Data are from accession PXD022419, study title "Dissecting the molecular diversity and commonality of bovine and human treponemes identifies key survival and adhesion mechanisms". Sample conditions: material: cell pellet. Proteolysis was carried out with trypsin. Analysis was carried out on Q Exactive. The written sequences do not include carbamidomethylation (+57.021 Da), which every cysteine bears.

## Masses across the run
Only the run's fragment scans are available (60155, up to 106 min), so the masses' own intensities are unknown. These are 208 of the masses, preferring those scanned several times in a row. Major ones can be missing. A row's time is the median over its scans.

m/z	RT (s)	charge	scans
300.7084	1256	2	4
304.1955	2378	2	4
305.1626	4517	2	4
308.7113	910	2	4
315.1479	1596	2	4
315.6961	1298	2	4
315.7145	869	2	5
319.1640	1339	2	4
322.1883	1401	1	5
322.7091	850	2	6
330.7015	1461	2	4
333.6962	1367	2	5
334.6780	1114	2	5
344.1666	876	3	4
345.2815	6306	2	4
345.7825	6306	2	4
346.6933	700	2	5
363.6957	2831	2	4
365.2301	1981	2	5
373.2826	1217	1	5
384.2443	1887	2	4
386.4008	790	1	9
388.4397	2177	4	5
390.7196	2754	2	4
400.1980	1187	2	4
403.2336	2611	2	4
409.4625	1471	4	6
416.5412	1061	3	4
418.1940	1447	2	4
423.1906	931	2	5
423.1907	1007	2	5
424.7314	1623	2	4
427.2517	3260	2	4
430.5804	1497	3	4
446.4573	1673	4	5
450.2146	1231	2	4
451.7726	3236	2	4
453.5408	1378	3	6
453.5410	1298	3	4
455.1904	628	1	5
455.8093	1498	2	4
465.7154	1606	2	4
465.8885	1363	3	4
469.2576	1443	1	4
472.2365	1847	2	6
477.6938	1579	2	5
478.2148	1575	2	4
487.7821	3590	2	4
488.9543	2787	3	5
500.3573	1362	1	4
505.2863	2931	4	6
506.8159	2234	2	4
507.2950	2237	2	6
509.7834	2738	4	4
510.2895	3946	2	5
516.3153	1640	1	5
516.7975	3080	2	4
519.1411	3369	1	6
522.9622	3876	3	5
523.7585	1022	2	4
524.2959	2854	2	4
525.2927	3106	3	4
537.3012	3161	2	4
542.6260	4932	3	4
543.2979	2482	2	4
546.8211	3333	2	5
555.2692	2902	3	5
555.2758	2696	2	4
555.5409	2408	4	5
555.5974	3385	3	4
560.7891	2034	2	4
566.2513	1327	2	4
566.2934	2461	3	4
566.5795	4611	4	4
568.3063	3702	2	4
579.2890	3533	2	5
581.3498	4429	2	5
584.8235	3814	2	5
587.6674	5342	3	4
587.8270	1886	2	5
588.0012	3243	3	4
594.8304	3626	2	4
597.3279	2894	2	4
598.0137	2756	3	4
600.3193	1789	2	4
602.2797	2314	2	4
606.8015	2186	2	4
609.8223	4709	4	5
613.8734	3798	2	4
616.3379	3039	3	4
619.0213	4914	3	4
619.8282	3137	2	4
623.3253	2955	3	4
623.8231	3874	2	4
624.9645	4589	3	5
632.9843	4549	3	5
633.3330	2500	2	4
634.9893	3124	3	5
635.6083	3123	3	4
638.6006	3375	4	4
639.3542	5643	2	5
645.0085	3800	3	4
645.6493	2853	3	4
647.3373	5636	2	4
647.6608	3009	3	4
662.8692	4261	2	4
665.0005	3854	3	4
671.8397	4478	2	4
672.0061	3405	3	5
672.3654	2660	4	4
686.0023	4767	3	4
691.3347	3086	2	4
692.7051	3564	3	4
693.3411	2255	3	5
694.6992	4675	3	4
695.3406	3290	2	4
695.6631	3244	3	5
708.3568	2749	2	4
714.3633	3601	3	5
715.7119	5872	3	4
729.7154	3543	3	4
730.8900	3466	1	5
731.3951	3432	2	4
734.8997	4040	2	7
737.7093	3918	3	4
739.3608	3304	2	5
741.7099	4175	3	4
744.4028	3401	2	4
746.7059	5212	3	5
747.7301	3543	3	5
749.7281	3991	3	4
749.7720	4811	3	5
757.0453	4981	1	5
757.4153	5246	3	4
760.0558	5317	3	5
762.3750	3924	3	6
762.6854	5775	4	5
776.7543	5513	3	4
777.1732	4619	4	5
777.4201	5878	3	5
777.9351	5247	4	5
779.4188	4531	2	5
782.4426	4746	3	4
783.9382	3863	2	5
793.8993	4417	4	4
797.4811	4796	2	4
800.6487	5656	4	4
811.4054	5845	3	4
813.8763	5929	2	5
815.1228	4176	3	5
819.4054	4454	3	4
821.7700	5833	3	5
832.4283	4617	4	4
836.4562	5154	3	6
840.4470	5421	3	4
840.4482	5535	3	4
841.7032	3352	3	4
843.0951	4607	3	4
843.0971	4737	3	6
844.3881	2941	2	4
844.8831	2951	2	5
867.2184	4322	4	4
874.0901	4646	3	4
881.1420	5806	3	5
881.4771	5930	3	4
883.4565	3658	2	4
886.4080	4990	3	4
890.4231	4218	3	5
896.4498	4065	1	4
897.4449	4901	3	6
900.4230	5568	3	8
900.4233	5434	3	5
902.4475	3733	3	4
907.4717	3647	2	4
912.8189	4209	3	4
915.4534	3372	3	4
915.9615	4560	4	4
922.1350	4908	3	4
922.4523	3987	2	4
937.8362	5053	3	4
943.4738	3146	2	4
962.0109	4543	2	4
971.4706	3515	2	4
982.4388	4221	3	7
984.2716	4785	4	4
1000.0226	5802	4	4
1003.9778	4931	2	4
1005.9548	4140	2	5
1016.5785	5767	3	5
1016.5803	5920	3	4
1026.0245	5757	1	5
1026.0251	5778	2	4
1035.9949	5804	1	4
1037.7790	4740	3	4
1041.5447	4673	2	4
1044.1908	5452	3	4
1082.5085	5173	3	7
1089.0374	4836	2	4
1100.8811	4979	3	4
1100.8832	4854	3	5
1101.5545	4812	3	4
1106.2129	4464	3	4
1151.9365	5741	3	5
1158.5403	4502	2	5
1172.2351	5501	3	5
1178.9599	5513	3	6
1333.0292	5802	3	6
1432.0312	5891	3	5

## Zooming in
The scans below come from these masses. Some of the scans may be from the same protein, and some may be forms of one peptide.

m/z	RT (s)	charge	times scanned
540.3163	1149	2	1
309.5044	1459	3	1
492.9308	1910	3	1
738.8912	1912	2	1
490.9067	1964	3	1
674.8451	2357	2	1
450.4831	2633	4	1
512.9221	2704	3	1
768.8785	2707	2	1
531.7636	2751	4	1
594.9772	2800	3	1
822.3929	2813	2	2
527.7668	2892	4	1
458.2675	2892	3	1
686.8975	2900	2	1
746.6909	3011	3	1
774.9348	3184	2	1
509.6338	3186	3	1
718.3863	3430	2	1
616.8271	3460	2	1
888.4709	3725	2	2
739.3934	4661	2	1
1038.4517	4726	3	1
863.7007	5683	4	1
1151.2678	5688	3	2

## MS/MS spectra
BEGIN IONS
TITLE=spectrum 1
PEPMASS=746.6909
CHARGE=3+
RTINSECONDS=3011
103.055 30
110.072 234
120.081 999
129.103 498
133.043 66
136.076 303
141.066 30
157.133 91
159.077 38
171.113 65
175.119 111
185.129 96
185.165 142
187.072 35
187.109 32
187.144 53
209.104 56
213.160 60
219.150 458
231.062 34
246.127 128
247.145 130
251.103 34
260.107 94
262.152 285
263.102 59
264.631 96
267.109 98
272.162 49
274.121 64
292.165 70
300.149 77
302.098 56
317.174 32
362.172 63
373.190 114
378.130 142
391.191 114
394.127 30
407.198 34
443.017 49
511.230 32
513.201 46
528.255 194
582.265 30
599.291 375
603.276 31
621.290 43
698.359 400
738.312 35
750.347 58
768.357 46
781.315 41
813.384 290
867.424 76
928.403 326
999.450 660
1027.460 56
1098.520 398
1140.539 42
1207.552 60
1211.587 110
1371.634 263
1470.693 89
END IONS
Identified fragments: y1 +R 175.119, y2 +S 262.152, y3 +E 391.191, y4 +H 528.255, y4^2+ 264.631, y5 +A 599.291, y5^2+ 300.149, y6 +V 698.359, y7 +D 813.384, y7^2+ 407.198, y8 +D 928.403, y9 +A 999.450, y10 +V 1098.520, y12 +CI 1371.634, y13 +V 1470.693, b2 +VF 247.145, b3 +D 362.172, b6 +DYK 768.357, b7 +V 867.424, b8 +C 1027.460, b9 +I 1140.539, y4-NH3 511.230, y5-NH3 582.265, b6-H2O 750.347, a2 219.150, internal-AD-CO 159.077, internal-VA 171.113, internal-IV-CO 185.165, internal-AD 187.072, internal-AH 209.104, internal-IV 213.160, internal-DD 231.062, internal-CI-CO 246.127, internal-VC 260.107, internal-FD 263.102, internal-HE 267.109, internal-CI 274.121, internal-YK 292.165, internal-ADD 302.098, internal-VCI 373.190, internal-FDD 378.130, internal-DDY 394.127, Imm-H 110.072, Imm-F 120.081, Imm-C(cam) 133.043, Imm-Y 136.076
Candidates:
* VFDDYKVCIVADDVAHESR: high, 99%

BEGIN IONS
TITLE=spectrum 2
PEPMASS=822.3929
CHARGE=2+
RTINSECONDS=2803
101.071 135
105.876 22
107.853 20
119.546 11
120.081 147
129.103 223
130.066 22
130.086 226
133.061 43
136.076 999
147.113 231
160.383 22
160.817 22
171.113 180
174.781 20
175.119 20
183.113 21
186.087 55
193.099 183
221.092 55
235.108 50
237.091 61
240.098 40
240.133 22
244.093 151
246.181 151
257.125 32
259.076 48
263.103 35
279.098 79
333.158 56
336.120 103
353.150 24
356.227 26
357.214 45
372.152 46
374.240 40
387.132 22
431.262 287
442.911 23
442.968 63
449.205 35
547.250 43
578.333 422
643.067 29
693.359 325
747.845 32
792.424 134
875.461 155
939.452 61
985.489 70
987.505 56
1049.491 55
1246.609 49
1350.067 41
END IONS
Identified fragments: y1 +K 147.113, y2 +V 246.181, y3 +Q 374.240, y4 +G 431.262, y5 +F 578.333, y6 +D 693.359, y7 +V 792.424, y8 +M[+15.9949] 939.452, b2 +IG 171.113, b4 +YD 449.205, y1-H2O 129.103, y1-NH3 130.086, y3-H2O 356.227, y3-NH3 357.214, y8-CH4SO 875.461, y11-CH4SO 1246.609, internal-GQ 186.087, internal-GY-CO 193.099, internal-GY 221.092, internal-DF-CO 235.108, internal-DQ 244.093, internal-QQ 257.125, internal-DF 263.103, internal-YD 279.098, internal-FGQ 333.158, internal-GYD 336.120, internal-DQQ 372.152, Imm-Q 101.071, Imm-F 120.081, Imm-Y 136.076
Candidates:
* IGYDQQM[+15.9949]VDFGQVK: high, 99%

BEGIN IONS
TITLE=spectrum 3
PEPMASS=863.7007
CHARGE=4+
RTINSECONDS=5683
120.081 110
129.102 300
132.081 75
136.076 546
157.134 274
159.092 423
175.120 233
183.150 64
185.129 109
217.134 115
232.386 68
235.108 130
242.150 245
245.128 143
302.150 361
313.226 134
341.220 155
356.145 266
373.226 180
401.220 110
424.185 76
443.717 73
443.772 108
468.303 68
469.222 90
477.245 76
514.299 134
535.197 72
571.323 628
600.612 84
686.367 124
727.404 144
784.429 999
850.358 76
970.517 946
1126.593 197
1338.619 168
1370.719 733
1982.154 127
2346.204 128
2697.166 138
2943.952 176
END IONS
Identified fragments: y1 +R 175.120, y4 +PIE 514.299, y5 +G 571.323, y7 +GV 727.404, y8 +G 784.429, y9 +W 970.517, y11 +GV 1126.593, y13 +PF 1370.719, b2 +AI 185.129, b3 +G 242.150, b4 +V 341.220, y9-NH3^2+ 477.245, a2 157.134, a4 313.226, internal-FP-CO 217.134, internal-YA 235.108, internal-FP 245.128, internal-PFG 302.150, internal-PEE 356.145, internal-GVFP 401.220, internal-PYY 424.185, Imm-F 120.081, Imm-Y 136.076, Imm-W 159.092
Candidates:
* AIGVFPYYAPEEIAYAAGVVPFGVWGGVGPIER: fairly high, 90%

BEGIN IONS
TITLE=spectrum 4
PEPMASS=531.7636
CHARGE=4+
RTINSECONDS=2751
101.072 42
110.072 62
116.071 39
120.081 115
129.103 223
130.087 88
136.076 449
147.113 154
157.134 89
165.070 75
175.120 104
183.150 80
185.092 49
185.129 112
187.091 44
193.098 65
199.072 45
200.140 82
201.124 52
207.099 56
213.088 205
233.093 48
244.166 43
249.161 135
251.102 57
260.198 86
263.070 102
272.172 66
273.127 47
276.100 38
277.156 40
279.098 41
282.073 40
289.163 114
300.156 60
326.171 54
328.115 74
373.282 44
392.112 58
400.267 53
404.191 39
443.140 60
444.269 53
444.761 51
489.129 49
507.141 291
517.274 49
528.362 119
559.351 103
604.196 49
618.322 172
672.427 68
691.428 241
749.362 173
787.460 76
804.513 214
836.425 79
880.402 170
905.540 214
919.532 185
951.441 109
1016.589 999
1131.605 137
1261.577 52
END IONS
Identified fragments: y1 +K 147.113, y2 +P 244.166, y3 +R 400.267, y4 +K 528.362, y5 +Y 691.428, y6 +I 804.513, y7 +D 919.532, y8 +P 1016.589, b2 +M[+15.9949]D 263.070, b3 +E 392.112, b4 +D 507.141, b5 +P 604.196, y1-H2O 129.103, y1-NH3 130.087, b2-CH4SO 199.072, b3-CH4SO 328.115, b4-CH4SO 443.140, b4-H2O 489.129, internal-DP-CO 185.092, internal-DP 213.088, internal-LY-CO 249.161, internal-YD-CO 251.102, internal-LY 277.156, internal-YD 279.098, internal-DPI 326.171, Imm-Y 136.076
Candidates:
* M[+15.9949]DEDPILYDPDIYKRPK: high, 99%

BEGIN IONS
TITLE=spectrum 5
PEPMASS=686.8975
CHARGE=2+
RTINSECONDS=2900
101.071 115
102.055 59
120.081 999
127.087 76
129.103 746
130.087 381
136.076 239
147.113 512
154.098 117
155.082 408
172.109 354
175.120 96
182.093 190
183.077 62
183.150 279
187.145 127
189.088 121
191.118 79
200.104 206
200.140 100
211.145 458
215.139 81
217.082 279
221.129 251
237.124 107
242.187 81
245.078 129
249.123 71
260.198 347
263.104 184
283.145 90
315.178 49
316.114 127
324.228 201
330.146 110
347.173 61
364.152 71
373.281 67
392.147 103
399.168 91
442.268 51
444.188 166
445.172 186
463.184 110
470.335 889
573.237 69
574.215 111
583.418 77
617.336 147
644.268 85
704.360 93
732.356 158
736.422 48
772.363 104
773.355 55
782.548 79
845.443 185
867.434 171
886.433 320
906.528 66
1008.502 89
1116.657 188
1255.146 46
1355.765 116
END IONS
Identified fragments: y1 +K 147.113, y2 +I 260.198, y3 +L 373.281, y4 +P 470.335, y5 +I 583.418, y7 +AK 782.548, b2 +QA 200.104, b3 +F 347.173, y1-H2O 129.103, y1-NH3 130.087, y2-H2O 242.187, b2-H2O 182.093, b2-NH3 183.077, b3-NH3 330.146, b4-H2O 444.188, b4-NH3 445.172, b5-H2O 573.237, b5-NH3 574.215, b6-H2O 644.268, b7-H2O 772.363, b7-NH3 773.355, b8-NH3 886.433, a1 101.071, a2 172.109, internal-IP-CO 183.150, internal-AK 200.140, internal-IP 211.145, internal-DE-CO 217.082, internal-DE 245.078, internal-FD 263.104, internal-DEA 316.114, internal-IPL 324.228, internal-FDE 392.147, internal-EAKI 442.268, internal-AFDE 463.184, Imm-E 102.055, Imm-F 120.081
Candidates:
* QAFDEAKIPLIK: high, 99%

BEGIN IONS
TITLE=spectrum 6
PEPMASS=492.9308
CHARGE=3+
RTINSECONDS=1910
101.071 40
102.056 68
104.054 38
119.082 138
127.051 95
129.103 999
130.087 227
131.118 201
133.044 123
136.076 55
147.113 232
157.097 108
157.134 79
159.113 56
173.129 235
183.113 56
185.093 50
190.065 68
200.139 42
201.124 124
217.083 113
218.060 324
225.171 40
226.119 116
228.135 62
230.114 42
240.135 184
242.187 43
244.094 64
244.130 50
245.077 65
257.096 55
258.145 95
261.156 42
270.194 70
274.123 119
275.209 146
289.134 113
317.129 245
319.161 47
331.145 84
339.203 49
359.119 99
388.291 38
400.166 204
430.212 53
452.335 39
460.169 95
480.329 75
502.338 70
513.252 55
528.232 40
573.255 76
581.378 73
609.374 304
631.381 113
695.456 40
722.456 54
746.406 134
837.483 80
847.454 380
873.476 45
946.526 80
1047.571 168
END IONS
Identified fragments: y1 +K 147.113, y2 +K 275.209, y3 +L 388.291, y4 +N 502.338, y5 +E 631.381, y6 +D 746.406, y7 +T 847.454, y8 +V 946.526, y9 +T 1047.571, b2 +IC 274.123, b3 +G 331.145, b4 +V 430.212, y1-H2O 129.103, y1-NH3 130.087, b5-H2O 513.252, internal-GVT-H2O 240.135, internal-GVT 258.145, internal-CGV 317.129, internal-DEN 359.119, internal-TDEN 460.169, Imm-E 102.056, Imm-C(cam) 133.044
Candidates:
* ICGVTVTDENLKK: high, 99%

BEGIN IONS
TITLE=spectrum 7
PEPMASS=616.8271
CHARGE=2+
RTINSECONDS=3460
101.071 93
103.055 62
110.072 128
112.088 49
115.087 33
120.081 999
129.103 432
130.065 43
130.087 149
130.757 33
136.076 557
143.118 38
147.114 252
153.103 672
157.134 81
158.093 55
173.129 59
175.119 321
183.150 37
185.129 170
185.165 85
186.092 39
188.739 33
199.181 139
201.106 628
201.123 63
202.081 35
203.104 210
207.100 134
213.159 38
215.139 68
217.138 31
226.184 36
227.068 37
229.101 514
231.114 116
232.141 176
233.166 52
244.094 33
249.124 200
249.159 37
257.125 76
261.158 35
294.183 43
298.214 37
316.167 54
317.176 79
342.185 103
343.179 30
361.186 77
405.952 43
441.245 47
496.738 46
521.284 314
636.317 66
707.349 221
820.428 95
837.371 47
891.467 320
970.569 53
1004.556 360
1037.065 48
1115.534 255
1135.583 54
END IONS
Identified fragments: y1 +R 175.119, y4 +QFA 521.284, y5 +D 636.317, y6 +A 707.349, y7 +L 820.428, y8 +A 891.467, y9 +L 1004.556, y10 +M 1135.583, b2 +PM 229.101, b3 +L 342.185, y1-NH3 158.093, a2 201.106, internal-LA-CO 157.134, internal-LA 185.129, internal-DQ 244.094, internal-LAL 298.214, internal-MLA 316.167, Imm-Q 101.071, Imm-R-NH3 112.088, Imm-F 120.081
Candidates:
* PMLALADQFAR: high, 99%

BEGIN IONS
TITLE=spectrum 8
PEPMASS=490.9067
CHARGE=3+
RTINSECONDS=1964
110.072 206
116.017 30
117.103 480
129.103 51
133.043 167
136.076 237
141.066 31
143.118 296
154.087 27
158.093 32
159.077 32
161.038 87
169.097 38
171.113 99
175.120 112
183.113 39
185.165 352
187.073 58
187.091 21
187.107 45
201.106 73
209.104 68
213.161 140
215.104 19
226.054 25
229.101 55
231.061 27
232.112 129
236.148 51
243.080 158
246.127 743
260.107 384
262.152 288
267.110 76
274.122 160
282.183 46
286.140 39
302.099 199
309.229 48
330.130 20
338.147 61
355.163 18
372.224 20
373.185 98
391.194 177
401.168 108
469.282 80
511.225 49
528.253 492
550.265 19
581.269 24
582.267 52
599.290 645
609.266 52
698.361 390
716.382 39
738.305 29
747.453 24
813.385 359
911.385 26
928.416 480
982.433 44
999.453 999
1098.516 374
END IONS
Relative to scan 1, this peptide measures about 767.35 Da lighter. Shared peaks include that scan's y3, y4, y5, y6, y7, y8, y9 and y10. Shifted by that mass: scan 1's b8 to 260.107 (b2 here).
Identified fragments: y1 +R 175.120, y2 +S 262.152, y3 +E 391.194, y4 +H 528.253, y5 +A 599.290, y6 +V 698.361, y7 +D 813.385, y8 +D 928.416, y9 +A 999.453, y10 +V 1098.516, b2 +VC 260.107, y1-NH3 158.093, y3-H2O 373.185, y4-NH3 511.225, y5-NH3 582.267, y8-NH3 911.385, y9-NH3 982.433, a2 232.112, internal-VA-CO 143.118, internal-AD-CO 159.077, internal-VA 171.113, internal-IV-CO 185.165, internal-AD 187.073, internal-DV-CO 187.107, internal-AH 209.104, internal-IV 213.161, internal-DV 215.104, internal-DD 231.061, internal-CI-CO 246.127, internal-HE 267.110, internal-CI 274.122, internal-VAD 286.140, internal-ADD 302.099, internal-DDV 330.130, internal-AHE 338.147, internal-VADD 401.168, Imm-H 110.072, Imm-C(cam) 133.043
Candidates:
* VCIVADDVAHESR: high, 99%

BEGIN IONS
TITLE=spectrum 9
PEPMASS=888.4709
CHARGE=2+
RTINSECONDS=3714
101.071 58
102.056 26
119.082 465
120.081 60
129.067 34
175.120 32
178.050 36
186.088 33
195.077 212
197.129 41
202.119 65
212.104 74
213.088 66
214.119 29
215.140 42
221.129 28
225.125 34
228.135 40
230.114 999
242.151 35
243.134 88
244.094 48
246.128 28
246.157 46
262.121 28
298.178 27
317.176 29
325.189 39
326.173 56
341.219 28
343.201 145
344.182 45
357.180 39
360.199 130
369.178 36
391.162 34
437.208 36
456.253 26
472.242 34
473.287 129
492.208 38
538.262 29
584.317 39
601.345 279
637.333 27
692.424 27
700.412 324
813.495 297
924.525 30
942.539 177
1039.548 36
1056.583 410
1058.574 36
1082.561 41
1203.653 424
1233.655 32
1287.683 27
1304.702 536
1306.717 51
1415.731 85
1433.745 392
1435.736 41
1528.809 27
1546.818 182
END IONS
Identified fragments: y2 +RA 246.157, y3 +N 360.199, y4 +L 473.287, y5 +Q 601.345, y6 +V 700.412, y7 +I 813.495, y8 +E 942.539, y9 +N 1056.583, y10 +F 1203.653, y11 +T 1304.702, y12 +E 1433.745, y13 +L 1546.818, b2 +TQ 230.114, b3 +L 343.201, b4 +E 472.242, y5-NH3 584.317, y8-H2O 924.525, y9-NH3 1039.548, y11-NH3 1287.683, y12-H2O 1415.731, y13-H2O 1528.809, b2-H2O 212.104, b2-NH3 213.088, b3-H2O 325.189, b3-NH3 326.173, a2 202.119, internal-LE-CO 215.140, internal-LE-H2O 225.125, internal-VQ 228.135, internal-QL 242.151, internal-LE 243.134, internal-NE 244.094, internal-FN 262.121, internal-IVQ 341.219, internal-LET 344.182, internal-NEI 357.180, internal-FNE 391.162, internal-ETFN 492.208, Imm-Q 101.071, Imm-E 102.056, Imm-F 120.081
Candidates:
* TQLETFNEIVQLNRA: high, 99%

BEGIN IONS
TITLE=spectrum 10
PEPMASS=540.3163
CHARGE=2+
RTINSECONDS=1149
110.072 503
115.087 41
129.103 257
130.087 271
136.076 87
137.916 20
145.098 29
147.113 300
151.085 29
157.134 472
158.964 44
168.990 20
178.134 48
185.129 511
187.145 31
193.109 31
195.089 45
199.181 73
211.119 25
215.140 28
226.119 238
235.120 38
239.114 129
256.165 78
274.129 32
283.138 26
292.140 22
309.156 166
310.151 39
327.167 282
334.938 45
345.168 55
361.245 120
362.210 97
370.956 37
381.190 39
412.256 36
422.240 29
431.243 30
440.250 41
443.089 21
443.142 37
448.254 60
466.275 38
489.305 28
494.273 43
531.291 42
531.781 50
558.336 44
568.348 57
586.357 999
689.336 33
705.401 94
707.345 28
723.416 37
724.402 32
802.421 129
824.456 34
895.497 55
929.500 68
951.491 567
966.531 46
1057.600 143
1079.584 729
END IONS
Identified fragments: y1 +K 147.113, y3 +TI 361.245, y4 +Q 489.305, y5 +P 586.357, y6 +H 723.416, y6^2+ 362.210, y7 +T 824.456, y8 +A 895.497, y8^2+ 448.254, y9 +A 966.531, b2 +LA 185.129, b3 +A 256.165, b5 +TH 494.273, y1-H2O 129.103, y1-NH3 130.087, y5-H2O 568.348, y6-H2O 705.401, b8-H2O 802.421, a2 157.134, a5 466.275, internal-TI-CO 187.145, internal-TH-CO 211.119, internal-TI 215.140, internal-PQ 226.119, internal-HP 235.120, internal-TH 239.114, internal-ATH-H2O 292.140, internal-PQT-H2O 309.156, internal-ATH 310.151, internal-PQT 327.167, internal-AATH 381.190, internal-PQTI 440.250, Imm-H 110.072
Candidates:
* LAATHPQTIK: high, 99%

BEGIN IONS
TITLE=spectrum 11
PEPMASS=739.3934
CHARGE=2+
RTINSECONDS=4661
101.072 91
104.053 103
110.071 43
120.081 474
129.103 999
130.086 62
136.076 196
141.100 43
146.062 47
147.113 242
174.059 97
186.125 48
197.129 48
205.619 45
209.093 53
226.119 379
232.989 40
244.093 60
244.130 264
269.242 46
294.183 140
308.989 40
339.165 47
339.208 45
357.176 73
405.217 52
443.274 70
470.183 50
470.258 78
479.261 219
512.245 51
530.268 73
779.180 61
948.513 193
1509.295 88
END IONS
Identified fragments: y1 +K 147.113, y2 +F 294.183, y4 +GQ 479.261, y8 948.513, b1 +[+42.0106]-M 174.059, b4 +DKI 530.268, y1-H2O 129.103, y1-NH3 130.086, y3-NH3 405.217, b4-H2O 512.245, a1 146.062, internal-INE-H2O 339.165, internal-INE 357.176, internal-INEL 470.258, Imm-Q 101.072, Imm-M 104.053, Imm-F 120.081
Candidates:
* [+42.0106]-MDKINELLGQFK: fairly high, 90%

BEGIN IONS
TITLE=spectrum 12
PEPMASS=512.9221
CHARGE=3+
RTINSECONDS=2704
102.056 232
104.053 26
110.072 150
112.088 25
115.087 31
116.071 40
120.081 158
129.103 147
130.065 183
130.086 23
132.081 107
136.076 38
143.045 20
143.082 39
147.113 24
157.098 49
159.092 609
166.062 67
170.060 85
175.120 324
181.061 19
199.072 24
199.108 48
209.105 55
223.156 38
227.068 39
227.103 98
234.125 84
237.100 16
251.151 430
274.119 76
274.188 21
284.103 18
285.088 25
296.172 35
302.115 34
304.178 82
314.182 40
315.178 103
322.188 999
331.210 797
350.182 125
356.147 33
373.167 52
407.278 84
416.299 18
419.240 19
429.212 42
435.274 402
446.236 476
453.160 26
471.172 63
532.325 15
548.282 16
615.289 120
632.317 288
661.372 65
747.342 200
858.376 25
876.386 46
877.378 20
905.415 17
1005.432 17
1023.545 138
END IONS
Identified fragments: y1 +R 175.120, y2 +V 274.188, y3 +G 331.210, y4 +D 446.236, y5 +W 632.317, y6 +D 747.342, y7 +E 876.386, y8 +E 1005.432, b2 +LH 251.151, b3 +A 322.188, b4 +L 435.274, b5 +P 532.325, b6 +E 661.372, y3-NH3 314.182, y4-NH3 429.212, y5-NH3 615.289, y7-H2O 858.376, b3-H2O 304.178, a2 223.156, a4 407.278, internal-GV-CO 129.103, internal-GV 157.098, internal-PE-CO 199.108, internal-HA 209.105, internal-PE 227.103, internal-DW-CO 274.119, internal-DW 302.115, internal-PEE 356.147, internal-HALP 419.240, internal-PEED 471.172, Imm-E 102.056, Imm-H 110.072, Imm-R-NH3 112.088, Imm-W 159.092
Candidates:
* LHALPEEDWDGVR: high, 99%

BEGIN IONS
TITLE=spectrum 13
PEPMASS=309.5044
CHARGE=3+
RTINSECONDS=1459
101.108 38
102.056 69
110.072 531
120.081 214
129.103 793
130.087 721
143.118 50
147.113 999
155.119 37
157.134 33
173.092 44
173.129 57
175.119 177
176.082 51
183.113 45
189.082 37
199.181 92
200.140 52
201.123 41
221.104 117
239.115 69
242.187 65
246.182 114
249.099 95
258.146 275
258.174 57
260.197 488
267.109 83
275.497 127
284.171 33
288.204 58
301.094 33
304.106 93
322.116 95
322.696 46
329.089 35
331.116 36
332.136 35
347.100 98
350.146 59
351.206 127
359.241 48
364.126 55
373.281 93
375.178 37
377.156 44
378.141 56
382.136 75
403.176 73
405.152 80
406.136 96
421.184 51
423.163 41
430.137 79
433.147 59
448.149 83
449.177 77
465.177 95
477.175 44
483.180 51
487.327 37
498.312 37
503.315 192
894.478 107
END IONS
Identified fragments: y1 +K 147.113, y2 +L 260.197, y3 +L 373.281, b3 +DEH 382.136, b4 +T 483.180, y1-H2O 129.103, y1-NH3 130.087, y2-H2O 242.187, b3-H2O 364.126, b4-H2O 465.177, Imm-K 101.108, Imm-E 102.056, Imm-H 110.072
Candidates:
* DEHTALLK: high, 99%

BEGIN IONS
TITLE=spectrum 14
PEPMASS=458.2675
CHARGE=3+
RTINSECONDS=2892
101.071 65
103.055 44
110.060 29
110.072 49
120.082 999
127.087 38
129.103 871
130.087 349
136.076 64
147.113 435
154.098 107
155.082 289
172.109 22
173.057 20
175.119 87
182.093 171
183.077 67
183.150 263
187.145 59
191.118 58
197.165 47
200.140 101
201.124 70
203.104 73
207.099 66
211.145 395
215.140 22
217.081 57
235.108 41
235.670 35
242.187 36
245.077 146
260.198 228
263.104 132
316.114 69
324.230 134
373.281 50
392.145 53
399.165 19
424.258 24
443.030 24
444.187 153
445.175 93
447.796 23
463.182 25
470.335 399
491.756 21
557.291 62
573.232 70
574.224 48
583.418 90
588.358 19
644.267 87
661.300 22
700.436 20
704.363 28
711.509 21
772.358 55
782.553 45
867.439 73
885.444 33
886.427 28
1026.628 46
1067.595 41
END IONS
Same neutral mass as scan 5, at another charge and at about the same time. Recurring here: scan 5's y1, y2, y3, y4, y5 and y7.
Identified fragments: y1 +K 147.113, y2 +I 260.198, y3 +L 373.281, y3^2+ 187.145, y4 +P 470.335, y4^2+ 235.670, y5 +I 583.418, y6 +K 711.509, y7 +A 782.553, y9 +DE 1026.628, y1-H2O 129.103, y1-NH3 130.087, y2-H2O 242.187, b2-H2O 182.093, b2-NH3 183.077, b4-H2O 444.187, b4-NH3 445.175, b5-H2O 573.232, b6-H2O 644.267, b7-H2O 772.358, b8-H2O 885.444, b8-NH3 886.427, b9-H2O^2+ 491.756, a1 101.071, a2 172.109, internal-IP-CO 183.150, internal-AK 200.140, internal-IP 211.145, internal-DE-CO 217.081, internal-FD-CO 235.108, internal-DE 245.077, internal-FD 263.104, internal-DEA 316.114, internal-IPL 324.230, internal-FDE 392.145, internal-AFDE 463.182, Imm-F 120.082
Candidates:
* QAFDEAKIPLIK: high, 99%

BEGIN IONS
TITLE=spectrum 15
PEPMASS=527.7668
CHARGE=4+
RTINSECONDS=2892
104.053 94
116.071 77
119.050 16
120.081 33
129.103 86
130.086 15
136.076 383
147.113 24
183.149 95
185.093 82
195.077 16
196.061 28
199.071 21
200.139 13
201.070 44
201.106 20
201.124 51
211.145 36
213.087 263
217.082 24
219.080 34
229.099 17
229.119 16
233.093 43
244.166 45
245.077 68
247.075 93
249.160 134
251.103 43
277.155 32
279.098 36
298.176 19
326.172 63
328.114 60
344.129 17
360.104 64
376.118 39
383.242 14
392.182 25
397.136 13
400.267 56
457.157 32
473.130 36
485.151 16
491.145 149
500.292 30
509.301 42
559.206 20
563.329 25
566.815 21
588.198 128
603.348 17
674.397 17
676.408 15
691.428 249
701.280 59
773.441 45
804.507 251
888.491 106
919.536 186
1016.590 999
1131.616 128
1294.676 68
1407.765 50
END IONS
Compared with scan 4, the neutral mass is about 15.99 Da lighter. Shared peaks include scan 4's y1, y2, y3, y5, y6, y7 and y8. Moved by the same mass: scan 4's b2 to 247.075, b3 to 376.118, b4 to 491.145, b5 to 588.198.
Identified fragments: y1 +K 147.113, y2 +P 244.166, y3 +R 400.267, y5 +YK 691.428, y6 +I 804.507, y7 +D 919.536, y8 +P 1016.590, y9 +D 1131.616, y10 +Y 1294.676, y11 +L 1407.765, b2 +MD 247.075, b3 +E 376.118, b4 +D 491.145, b5 +P 588.198, b6 +I 701.280, y1-H2O 129.103, y1-NH3 130.086, y3-NH3 383.242, y5-NH3 674.397, b4-H2O 473.130, a2 219.080, internal-PI-CO 183.149, internal-DP-CO 185.093, internal-DI-CO 201.124, internal-PI 211.145, internal-DP 213.087, internal-DE-CO 217.082, internal-DI 229.119, internal-DE 245.077, internal-LY-CO 249.160, internal-YD-CO 251.103, internal-LY 277.155, internal-YD 279.098, internal-DPI 326.172, internal-DPD 328.114, internal-DED 360.104, internal-LYD 392.182, internal-DEDP 457.157, Imm-M 104.053, Imm-Y 136.076
Candidates:
* MDEDPILYDPDIYKRPK: high, 99%

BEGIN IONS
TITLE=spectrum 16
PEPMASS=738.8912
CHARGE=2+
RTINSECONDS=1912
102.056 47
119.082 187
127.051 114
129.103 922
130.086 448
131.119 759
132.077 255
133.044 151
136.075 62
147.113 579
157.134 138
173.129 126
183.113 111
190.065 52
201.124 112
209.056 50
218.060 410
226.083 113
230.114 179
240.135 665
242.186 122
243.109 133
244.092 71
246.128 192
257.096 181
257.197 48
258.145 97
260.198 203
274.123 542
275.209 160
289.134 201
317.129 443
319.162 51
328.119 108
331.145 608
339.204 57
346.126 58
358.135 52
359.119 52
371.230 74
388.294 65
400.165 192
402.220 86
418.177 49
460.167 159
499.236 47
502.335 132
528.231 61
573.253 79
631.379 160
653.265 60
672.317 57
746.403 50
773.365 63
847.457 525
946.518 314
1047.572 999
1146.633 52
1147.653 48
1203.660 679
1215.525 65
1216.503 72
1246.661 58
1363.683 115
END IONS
The same neutral mass as scan 6, in a different charge state and at about the same time. Shared peaks include scan 6's y2, y3, y4, y5, y6, y7, y8 and y9.
Identified fragments: y1 +K 147.113, y2 +K 275.209, y3 +L 388.294, y4 +N 502.335, y5 +E 631.379, y6 +D 746.403, y7 +T 847.457, y8 +V 946.518, y9 +T 1047.572, y10 +V 1146.633, y11 +G 1203.660, y12 +C 1363.683, b2 +IC 274.123, b3 +G 331.145, y1-H2O 129.103, y1-NH3 130.086, y2-H2O 257.197, a2 246.128, internal-VT-CO 173.129, internal-VT-H2O 183.113, internal-CG-CO 190.065, internal-VT 201.124, internal-CG 218.060, internal-EN-H2O 226.083, internal-GVT-H2O 240.135, internal-LK 242.186, internal-EN 244.092, internal-GVT 258.145, internal-CGV 317.129, internal-TDE 346.126, internal-DEN 359.119, internal-CGVT 418.177, internal-TDEN 460.167, Imm-E 102.056, Imm-C(cam) 133.044
Candidates:
* ICGVTVTDENLKK: high, 99%

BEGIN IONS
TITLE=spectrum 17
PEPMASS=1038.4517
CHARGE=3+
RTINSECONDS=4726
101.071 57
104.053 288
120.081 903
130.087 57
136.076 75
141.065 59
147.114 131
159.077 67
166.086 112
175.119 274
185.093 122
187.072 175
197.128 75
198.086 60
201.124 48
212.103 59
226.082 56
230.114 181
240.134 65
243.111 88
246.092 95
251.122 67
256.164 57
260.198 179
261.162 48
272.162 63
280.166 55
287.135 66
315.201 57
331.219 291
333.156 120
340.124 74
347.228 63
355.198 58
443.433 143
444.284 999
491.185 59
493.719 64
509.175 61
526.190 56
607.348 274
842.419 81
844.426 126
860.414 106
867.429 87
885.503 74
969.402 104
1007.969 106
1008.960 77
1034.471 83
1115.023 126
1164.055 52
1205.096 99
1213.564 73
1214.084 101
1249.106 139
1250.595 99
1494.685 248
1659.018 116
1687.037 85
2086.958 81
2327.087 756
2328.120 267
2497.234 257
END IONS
Identified fragments: y1 +K 147.114, y2 +L 260.198, y3 +S 347.228, y4 +P 444.284, y5 +Y 607.348, y7 +ME 867.429, y1-NH3 130.087, internal-TEEM 491.185, Imm-M 104.053, Imm-F 120.081, Imm-Y 136.076
Candidates:
* DNKADGCLLFMMNFDDTEEMEYPSLK: low, 60%

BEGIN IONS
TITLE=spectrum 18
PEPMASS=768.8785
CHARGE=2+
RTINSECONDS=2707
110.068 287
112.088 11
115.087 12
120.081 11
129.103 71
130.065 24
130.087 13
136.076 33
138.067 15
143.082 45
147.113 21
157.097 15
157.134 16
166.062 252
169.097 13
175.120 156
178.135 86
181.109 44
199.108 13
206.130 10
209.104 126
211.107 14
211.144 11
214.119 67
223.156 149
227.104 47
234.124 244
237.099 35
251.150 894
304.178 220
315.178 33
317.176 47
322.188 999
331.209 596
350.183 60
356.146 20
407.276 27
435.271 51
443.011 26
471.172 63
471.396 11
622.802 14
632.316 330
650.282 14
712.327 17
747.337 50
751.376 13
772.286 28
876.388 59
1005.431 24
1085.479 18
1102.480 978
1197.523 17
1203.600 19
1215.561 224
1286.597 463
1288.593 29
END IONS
Same neutral mass as scan 12, at another charge and at about the same time. The peaks in common include scan 12's b3, b4, y1, y3, y5, y6, y7 and y8.
Identified fragments: y1 +R 175.120, y3 +GV 331.209, y5 +WD 632.316, y6 +D 747.337, y7 +E 876.388, y8 +E 1005.431, y9 +P 1102.480, y10 +L 1215.561, y11 +A 1286.597, y12^2+ +H 712.327, b2 +LH 251.150, b3 +A 322.188, b4 +L 435.271, b3-H2O 304.178, a2 223.156, a4 407.276, internal-GV-CO 129.103, internal-GV 157.097, internal-HA-CO 181.109, internal-PE-CO 199.108, internal-HA 209.104, internal-LP 211.144, internal-PE 227.104, internal-PEE 356.146, internal-PEED 471.172, Imm-H 110.068, Imm-R-NH3 112.088
Candidates:
* LHALPEEDWDGVR: high, 99%

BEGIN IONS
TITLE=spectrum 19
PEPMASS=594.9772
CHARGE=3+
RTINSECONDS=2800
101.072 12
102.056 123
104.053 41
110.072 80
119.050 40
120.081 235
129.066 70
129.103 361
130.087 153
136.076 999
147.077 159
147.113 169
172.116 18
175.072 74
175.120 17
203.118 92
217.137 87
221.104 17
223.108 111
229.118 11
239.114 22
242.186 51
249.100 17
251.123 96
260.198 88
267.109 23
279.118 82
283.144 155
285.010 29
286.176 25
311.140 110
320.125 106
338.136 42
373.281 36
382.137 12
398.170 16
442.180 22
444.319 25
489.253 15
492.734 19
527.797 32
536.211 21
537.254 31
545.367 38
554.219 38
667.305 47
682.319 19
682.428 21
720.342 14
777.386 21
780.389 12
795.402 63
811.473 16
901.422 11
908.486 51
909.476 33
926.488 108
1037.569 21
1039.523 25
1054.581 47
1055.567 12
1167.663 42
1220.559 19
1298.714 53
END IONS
Against scan 13, this peptide measures about 856.42 Da heavier. Shared peaks include scan 13's y1, y2 and y3.
Identified fragments: y1 +K 147.113, y2 +L 260.198, y3 +L 373.281, y4 +A 444.319, y5 +T 545.367, y6 +H 682.428, y7 +E 811.473, y8 +D 926.488, y9 +K 1054.581, y9^2+ 527.797, y10 +L 1167.663, y11 +M 1298.714, b2 +SS 175.072, b3 +Y 338.136, y1-H2O 129.103, y1-NH3 130.087, y2-H2O 242.186, y8-H2O 908.486, y8-NH3 909.476, y9-NH3 1037.569, b3-H2O 320.125, b10-H2O 1220.559, a2 147.077, internal-HT-H2O 221.104, internal-HT 239.114, internal-EH-H2O 249.100, internal-FM-CO 251.123, internal-EH 267.109, internal-FM 279.118, internal-YF-CO 283.144, internal-TAL 286.176, internal-YF 311.140, internal-DEH 382.137, internal-SYF 398.170, internal-YFM 442.180, Imm-E 102.056, Imm-M 104.053, Imm-H 110.072, Imm-F 120.081, Imm-Y 136.076
Candidates:
* SSYFMLKDEHTALLK: high, 99%

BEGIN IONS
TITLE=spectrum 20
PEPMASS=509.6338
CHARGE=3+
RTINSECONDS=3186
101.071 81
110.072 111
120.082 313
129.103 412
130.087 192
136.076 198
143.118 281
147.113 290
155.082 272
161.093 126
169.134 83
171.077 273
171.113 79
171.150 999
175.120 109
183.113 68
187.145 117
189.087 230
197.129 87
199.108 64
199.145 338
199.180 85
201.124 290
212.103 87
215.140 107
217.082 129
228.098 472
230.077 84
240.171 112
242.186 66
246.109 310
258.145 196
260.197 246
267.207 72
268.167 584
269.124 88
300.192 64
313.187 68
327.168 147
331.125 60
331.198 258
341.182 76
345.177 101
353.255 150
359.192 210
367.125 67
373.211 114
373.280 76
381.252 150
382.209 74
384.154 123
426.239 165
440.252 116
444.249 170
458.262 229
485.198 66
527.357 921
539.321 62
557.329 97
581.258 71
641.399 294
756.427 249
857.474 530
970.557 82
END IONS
Identified fragments: y1 +K 147.113, y2 +L 260.197, y3 +L 373.280, y3^2+ 187.145, y5 +PG 527.357, y6 +N 641.399, y7 +D 756.427, y8 +T 857.474, y9 +I 970.557, b2 +VV 199.145, b3 +T 300.192, b5 +SG 444.249, b6 +I 557.329, y1-H2O 129.103, y1-NH3 130.087, y2-H2O 242.186, b5-H2O 426.239, b6-H2O 539.321, a2 171.150, internal-TSG-H2O 228.098, internal-TSG 246.109, internal-SGI 258.145, internal-PGL 268.167, internal-NPG 269.124, internal-TDN 331.125, internal-VTSG 345.177, internal-TSGI 359.192, internal-PGLL 381.252, internal-NPGL 382.209, internal-DNPG 384.154
Candidates:
* VVTSGIITDNPGLLK: high, 99%

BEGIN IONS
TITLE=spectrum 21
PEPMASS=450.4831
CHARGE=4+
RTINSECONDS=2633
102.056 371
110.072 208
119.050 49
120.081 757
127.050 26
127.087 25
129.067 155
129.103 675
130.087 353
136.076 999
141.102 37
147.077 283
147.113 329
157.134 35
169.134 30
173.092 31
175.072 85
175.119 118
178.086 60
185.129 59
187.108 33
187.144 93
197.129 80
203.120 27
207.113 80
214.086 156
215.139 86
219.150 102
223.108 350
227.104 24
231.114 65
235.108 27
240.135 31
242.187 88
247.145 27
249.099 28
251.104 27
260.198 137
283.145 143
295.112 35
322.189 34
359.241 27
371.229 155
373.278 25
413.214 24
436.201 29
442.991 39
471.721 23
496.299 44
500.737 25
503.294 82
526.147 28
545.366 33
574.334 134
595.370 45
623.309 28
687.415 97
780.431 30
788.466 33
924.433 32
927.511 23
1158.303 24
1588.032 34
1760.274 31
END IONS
Against scan 19, the neutral mass is about 15.99 Da heavier. The peaks in common include that scan's b2, y1, y2, y3 and y5.
Identified fragments: y1 +K 147.113, y2 +L 260.198, y3 +L 373.278, y3^2+ 187.144, y5 +TA 545.366, b2 +SS 175.072, y1-H2O 129.103, y1-NH3 130.087, y2-H2O 242.187, a2 147.077, internal-AL-CO 157.134, internal-TA 173.092, internal-AL 185.129, internal-SY-CO 223.108, internal-SY 251.104, internal-FM[+15.9949] 295.112, Imm-E 102.056, Imm-H 110.072, Imm-F 120.081, Imm-Y 136.076
Candidates:
* SSYFM[+15.9949]LKDEHTALLK: fairly high, 90%

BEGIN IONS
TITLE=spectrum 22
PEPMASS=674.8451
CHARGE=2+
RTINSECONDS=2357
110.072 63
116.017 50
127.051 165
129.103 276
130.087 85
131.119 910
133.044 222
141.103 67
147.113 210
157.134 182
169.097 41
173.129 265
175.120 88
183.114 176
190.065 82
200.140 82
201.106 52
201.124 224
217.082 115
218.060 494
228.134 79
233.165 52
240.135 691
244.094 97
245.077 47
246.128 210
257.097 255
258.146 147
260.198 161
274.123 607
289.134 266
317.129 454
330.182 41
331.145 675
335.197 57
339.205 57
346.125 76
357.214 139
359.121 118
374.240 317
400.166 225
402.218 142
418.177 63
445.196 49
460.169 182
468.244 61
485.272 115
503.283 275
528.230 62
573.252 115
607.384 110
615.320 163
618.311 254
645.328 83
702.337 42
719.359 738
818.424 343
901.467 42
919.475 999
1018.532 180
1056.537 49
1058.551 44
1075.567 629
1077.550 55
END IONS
Compared with scan 16, the neutral mass is about 128.09 Da lighter. Recurring here: that scan's b2, b3 and y1. Moved by the same mass: scan 16's y3 to 260.198 (y2 here), y4 to 374.240 (y3 here), y5 to 503.283 (y4 here), y6 to 618.311 (y5 here), y7 to 719.359 (y6 here).
Identified fragments: y1 +K 147.113, y2 +L 260.198, y3 +N 374.240, y4 +E 503.283, y5 +D 618.311, y6 +T 719.359, y7 +V 818.424, y8 +T 919.475, y10 +GV 1075.567, b2 +IC 274.123, b3 +G 331.145, y1-H2O 129.103, y1-NH3 130.087, y3-NH3 357.214, y4-H2O 485.272, y6-NH3 702.337, y8-H2O 901.467, a2 246.128, internal-VT-CO 173.129, internal-VT-H2O 183.114, internal-CG-CO 190.065, internal-NL-CO 200.140, internal-VT 201.124, internal-TD 217.082, internal-CG 218.060, internal-NL 228.134, internal-GVT-H2O 240.135, internal-EN 244.094, internal-DE 245.077, internal-GVT 258.146, internal-CGV 317.129, internal-TDE 346.125, internal-DEN 359.121, internal-CGVT 418.177, internal-VTDE 445.196, internal-TDEN 460.169, Imm-C(cam) 133.044
Candidates:
* ICGVTVTDENLK: high, 99%

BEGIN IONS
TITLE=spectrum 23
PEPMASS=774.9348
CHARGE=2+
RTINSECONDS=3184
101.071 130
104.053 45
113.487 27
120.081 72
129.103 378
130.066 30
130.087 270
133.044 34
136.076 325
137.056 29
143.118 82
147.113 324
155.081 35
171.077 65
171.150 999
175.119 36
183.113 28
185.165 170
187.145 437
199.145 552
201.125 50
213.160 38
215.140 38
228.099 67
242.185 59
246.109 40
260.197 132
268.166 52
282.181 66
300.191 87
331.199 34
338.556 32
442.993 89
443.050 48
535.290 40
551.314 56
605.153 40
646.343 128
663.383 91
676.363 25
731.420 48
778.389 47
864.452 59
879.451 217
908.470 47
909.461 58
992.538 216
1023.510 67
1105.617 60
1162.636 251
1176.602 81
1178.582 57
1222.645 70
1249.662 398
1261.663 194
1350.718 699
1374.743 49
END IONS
Against scan 20, the neutral mass is about 21.98 Da heavier. The peaks in common include scan 20's b2, b3, y1 and y2. Moved by the same mass: scan 20's y8 to 879.451, y9 to 992.538.
Identified fragments: y1 +K 147.113, y2 +L 260.197, y8 879.451, y9 +I 992.538, y10 +I 1105.617, y11 +G 1162.636, y12 +S 1249.662, y13 +T 1350.718, b2 +VV 199.145, b3 +T 300.191, b9 908.470, b12 +NPG 1176.602, y1-H2O 129.103, y1-NH3 130.087, y2-H2O 242.185, b3-H2O 282.181, a2 171.150, internal-PG 155.081, internal-VT-H2O 183.113, internal-IT-CO 187.145, internal-VT 201.125, internal-IT 215.140, internal-TSG-H2O 228.099, internal-TSG 246.109, internal-PGL 268.166
Candidates:
* VVTSGIITDNPGLLK and a sodium ion in place of a proton (+21.982 Da), position not fixed by the fragments: fairly high, 90%

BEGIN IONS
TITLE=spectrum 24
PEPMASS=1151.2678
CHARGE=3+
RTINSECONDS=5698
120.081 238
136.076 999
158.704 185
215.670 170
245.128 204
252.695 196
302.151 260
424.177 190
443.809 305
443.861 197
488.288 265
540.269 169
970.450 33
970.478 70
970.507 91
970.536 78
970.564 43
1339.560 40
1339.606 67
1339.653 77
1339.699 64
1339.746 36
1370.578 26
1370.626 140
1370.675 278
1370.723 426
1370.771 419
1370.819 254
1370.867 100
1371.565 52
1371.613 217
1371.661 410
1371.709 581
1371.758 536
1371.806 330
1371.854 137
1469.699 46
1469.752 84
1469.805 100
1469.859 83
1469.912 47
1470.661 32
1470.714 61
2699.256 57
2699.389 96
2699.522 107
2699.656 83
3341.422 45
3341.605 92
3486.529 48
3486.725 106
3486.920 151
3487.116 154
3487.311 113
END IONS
Identified fragments: y9 970.507, y13 1370.723, y14 +V 1469.805, b5 488.288, internal-PFG 302.151, internal-PEEIA 540.269, Imm-F 120.081, Imm-Y 136.076
Candidates:
* AIGVFPYYAPEEIAYAAGVVPFGVWGGVGPIER: low, 60%

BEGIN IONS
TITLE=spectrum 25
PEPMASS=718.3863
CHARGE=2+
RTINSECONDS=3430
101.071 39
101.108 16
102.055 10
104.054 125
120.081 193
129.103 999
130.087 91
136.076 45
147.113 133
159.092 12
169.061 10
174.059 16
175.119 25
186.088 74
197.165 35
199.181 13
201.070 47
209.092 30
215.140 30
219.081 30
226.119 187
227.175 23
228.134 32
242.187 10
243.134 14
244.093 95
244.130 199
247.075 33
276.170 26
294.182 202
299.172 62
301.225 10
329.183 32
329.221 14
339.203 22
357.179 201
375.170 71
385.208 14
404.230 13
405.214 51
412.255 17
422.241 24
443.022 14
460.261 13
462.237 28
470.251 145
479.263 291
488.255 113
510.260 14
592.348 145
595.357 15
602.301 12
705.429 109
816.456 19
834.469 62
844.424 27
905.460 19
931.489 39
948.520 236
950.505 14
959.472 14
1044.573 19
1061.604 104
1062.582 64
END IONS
Compared with scan 11, this peptide measures about 42.01 Da lighter. The peaks in common include scan 11's y1, y2, y4 and y8. Moved by the same mass: that scan's b4 to 488.255.
Identified fragments: y1 +K 147.113, y2 +F 294.182, y3 +Q 422.241, y4 +G 479.263, y5 +L 592.348, y6 +L 705.429, y7 +E 834.469, y8 +N 948.520, y9 +I 1061.604, y10^2+ +K 595.357, b2 +MD 247.075, b3 +K 375.170, b4 +I 488.255, b5 +N 602.301, b7 +EL 844.424, y1-H2O 129.103, y1-NH3 130.087, y2-H2O 276.170, y3-H2O 404.230, y3-NH3 405.214, y4-NH3 462.237, y7-H2O 816.456, y8-NH3 931.489, y9-NH3 1044.573, a2 219.081, a4 460.261, internal-GQ 186.088, internal-LL-CO 199.181, internal-EL-CO 215.140, internal-LL 227.175, internal-IN 228.134, internal-KI 242.187, internal-EL 243.134, internal-NE 244.093, internal-DK 244.130, internal-LGQ 299.172, internal-INE 357.179, internal-LLGQ 412.255, Imm-Q 101.071, Imm-K 101.108, Imm-E 102.055, Imm-M 104.054, Imm-F 120.081
Candidates:
* MDKINELLGQFK: high, 99%

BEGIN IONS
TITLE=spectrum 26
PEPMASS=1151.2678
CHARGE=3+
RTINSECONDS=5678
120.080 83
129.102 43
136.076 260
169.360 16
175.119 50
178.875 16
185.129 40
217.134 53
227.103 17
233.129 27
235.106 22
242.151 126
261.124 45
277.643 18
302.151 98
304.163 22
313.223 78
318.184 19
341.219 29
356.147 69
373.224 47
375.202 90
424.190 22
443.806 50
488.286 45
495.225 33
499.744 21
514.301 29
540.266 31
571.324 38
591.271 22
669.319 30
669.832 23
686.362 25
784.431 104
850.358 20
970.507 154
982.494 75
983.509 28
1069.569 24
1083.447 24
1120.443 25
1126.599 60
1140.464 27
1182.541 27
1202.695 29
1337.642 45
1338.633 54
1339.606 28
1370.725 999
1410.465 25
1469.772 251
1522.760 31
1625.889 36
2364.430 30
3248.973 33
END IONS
The same neutral mass as scan 3, in a different charge state and at about the same time. Recurring here: scan 3's b4, y1, y4, y5, y8, y9, y11 and y13.
Identified fragments: y1 +R 175.119, y2 +E 304.163, y4 +PI 514.301, y5 +G 571.324, y8 +GGV 784.431, y9 +W 970.507, y10 +V 1069.569, y11 +G 1126.599, y13 +PF 1370.725, y14 +V 1469.772, y16 +GV 1625.889, b2 +AI 185.129, b3 +G 242.151, b4 +V 341.219, b5 +F 488.286, b9 982.494, b12 +PEE 1337.642, a4 313.223, internal-PE 227.103, internal-PY-CO 233.129, internal-YA 235.106, internal-PY 261.124, internal-PFG 302.151, internal-PEE 356.147, internal-PYY 424.190, internal-PYYA 495.225, internal-PEEIA 540.266, Imm-F 120.080, Imm-Y 136.076
Candidates:
* AIGVFPYYAPEEIAYAAGVVPFGVWGGVGPIER: high, 99%

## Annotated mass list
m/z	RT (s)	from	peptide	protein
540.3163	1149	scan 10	LAATHPQTIK	hgdB
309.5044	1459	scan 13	DEHTALLK	hgdB
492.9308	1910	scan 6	ICGVTVTDENLKK	hgdB
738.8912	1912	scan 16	ICGVTVTDENLKK	hgdB
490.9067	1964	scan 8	VCIVADDVAHESR	hgdB
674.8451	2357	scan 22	ICGVTVTDENLK	hgdB
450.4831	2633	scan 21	SSYFM[+15.9949]LKDEHTALLK	hgdB
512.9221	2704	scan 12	LHALPEEDWDGVR	hgdB
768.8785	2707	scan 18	LHALPEEDWDGVR	hgdB
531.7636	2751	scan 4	M[+15.9949]DEDPILYDPDIYKRPK	hgdB
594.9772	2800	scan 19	SSYFMLKDEHTALLK	hgdB
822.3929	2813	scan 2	IGYDQQM[+15.9949]VDFGQVK	hgdB
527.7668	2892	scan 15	MDEDPILYDPDIYKRPK	hgdB
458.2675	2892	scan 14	QAFDEAKIPLIK	hgdB
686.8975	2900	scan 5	QAFDEAKIPLIK	hgdB
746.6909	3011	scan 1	VFDDYKVCIVADDVAHESR	hgdB
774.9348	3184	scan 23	VVTSGIITDNPGLLK plus a sodium ion in place of a proton (+21.982 Da), site not determined	hgdB
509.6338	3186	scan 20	VVTSGIITDNPGLLK	hgdB
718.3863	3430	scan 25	MDKINELLGQFK	hgdB
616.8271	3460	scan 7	PMLALADQFAR	hgdB
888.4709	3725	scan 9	TQLETFNEIVQLNRA	hgdB
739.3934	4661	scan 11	[+42.0106]-MDKINELLGQFK	hgdB
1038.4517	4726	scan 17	DNKADGCLLFMMNFDDTEEMEYPSLK (uncertain)	a variant or close relative of hgdB, if the peptide is right
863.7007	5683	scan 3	AIGVFPYYAPEEIAYAAGVVPFGVWGGVGPIER	hgdB
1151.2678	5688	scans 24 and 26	AIGVFPYYAPEEIAYAAGVVPFGVWGGVGPIER	hgdB

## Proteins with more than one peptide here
- Scans 1, 2, 3, 4, 5, 6, 7, 8, 9, 10, 11, 12, 13, 14, 15, 16, 18, 19, 20, 21, 22, 23, 25 and 26: 16 peptides of (R)-2-hydroxyglutaryl-CoA dehydratase subunit beta (hgdB, A0A0B7GRP3, Treponema phagedenis). These scans cover residues 1-12, 32-64, 153-165, 183-192, 202-216, 222-268, 281-308 and 342-382 of its 382 residues. Scans 17 and 24 may belong here too.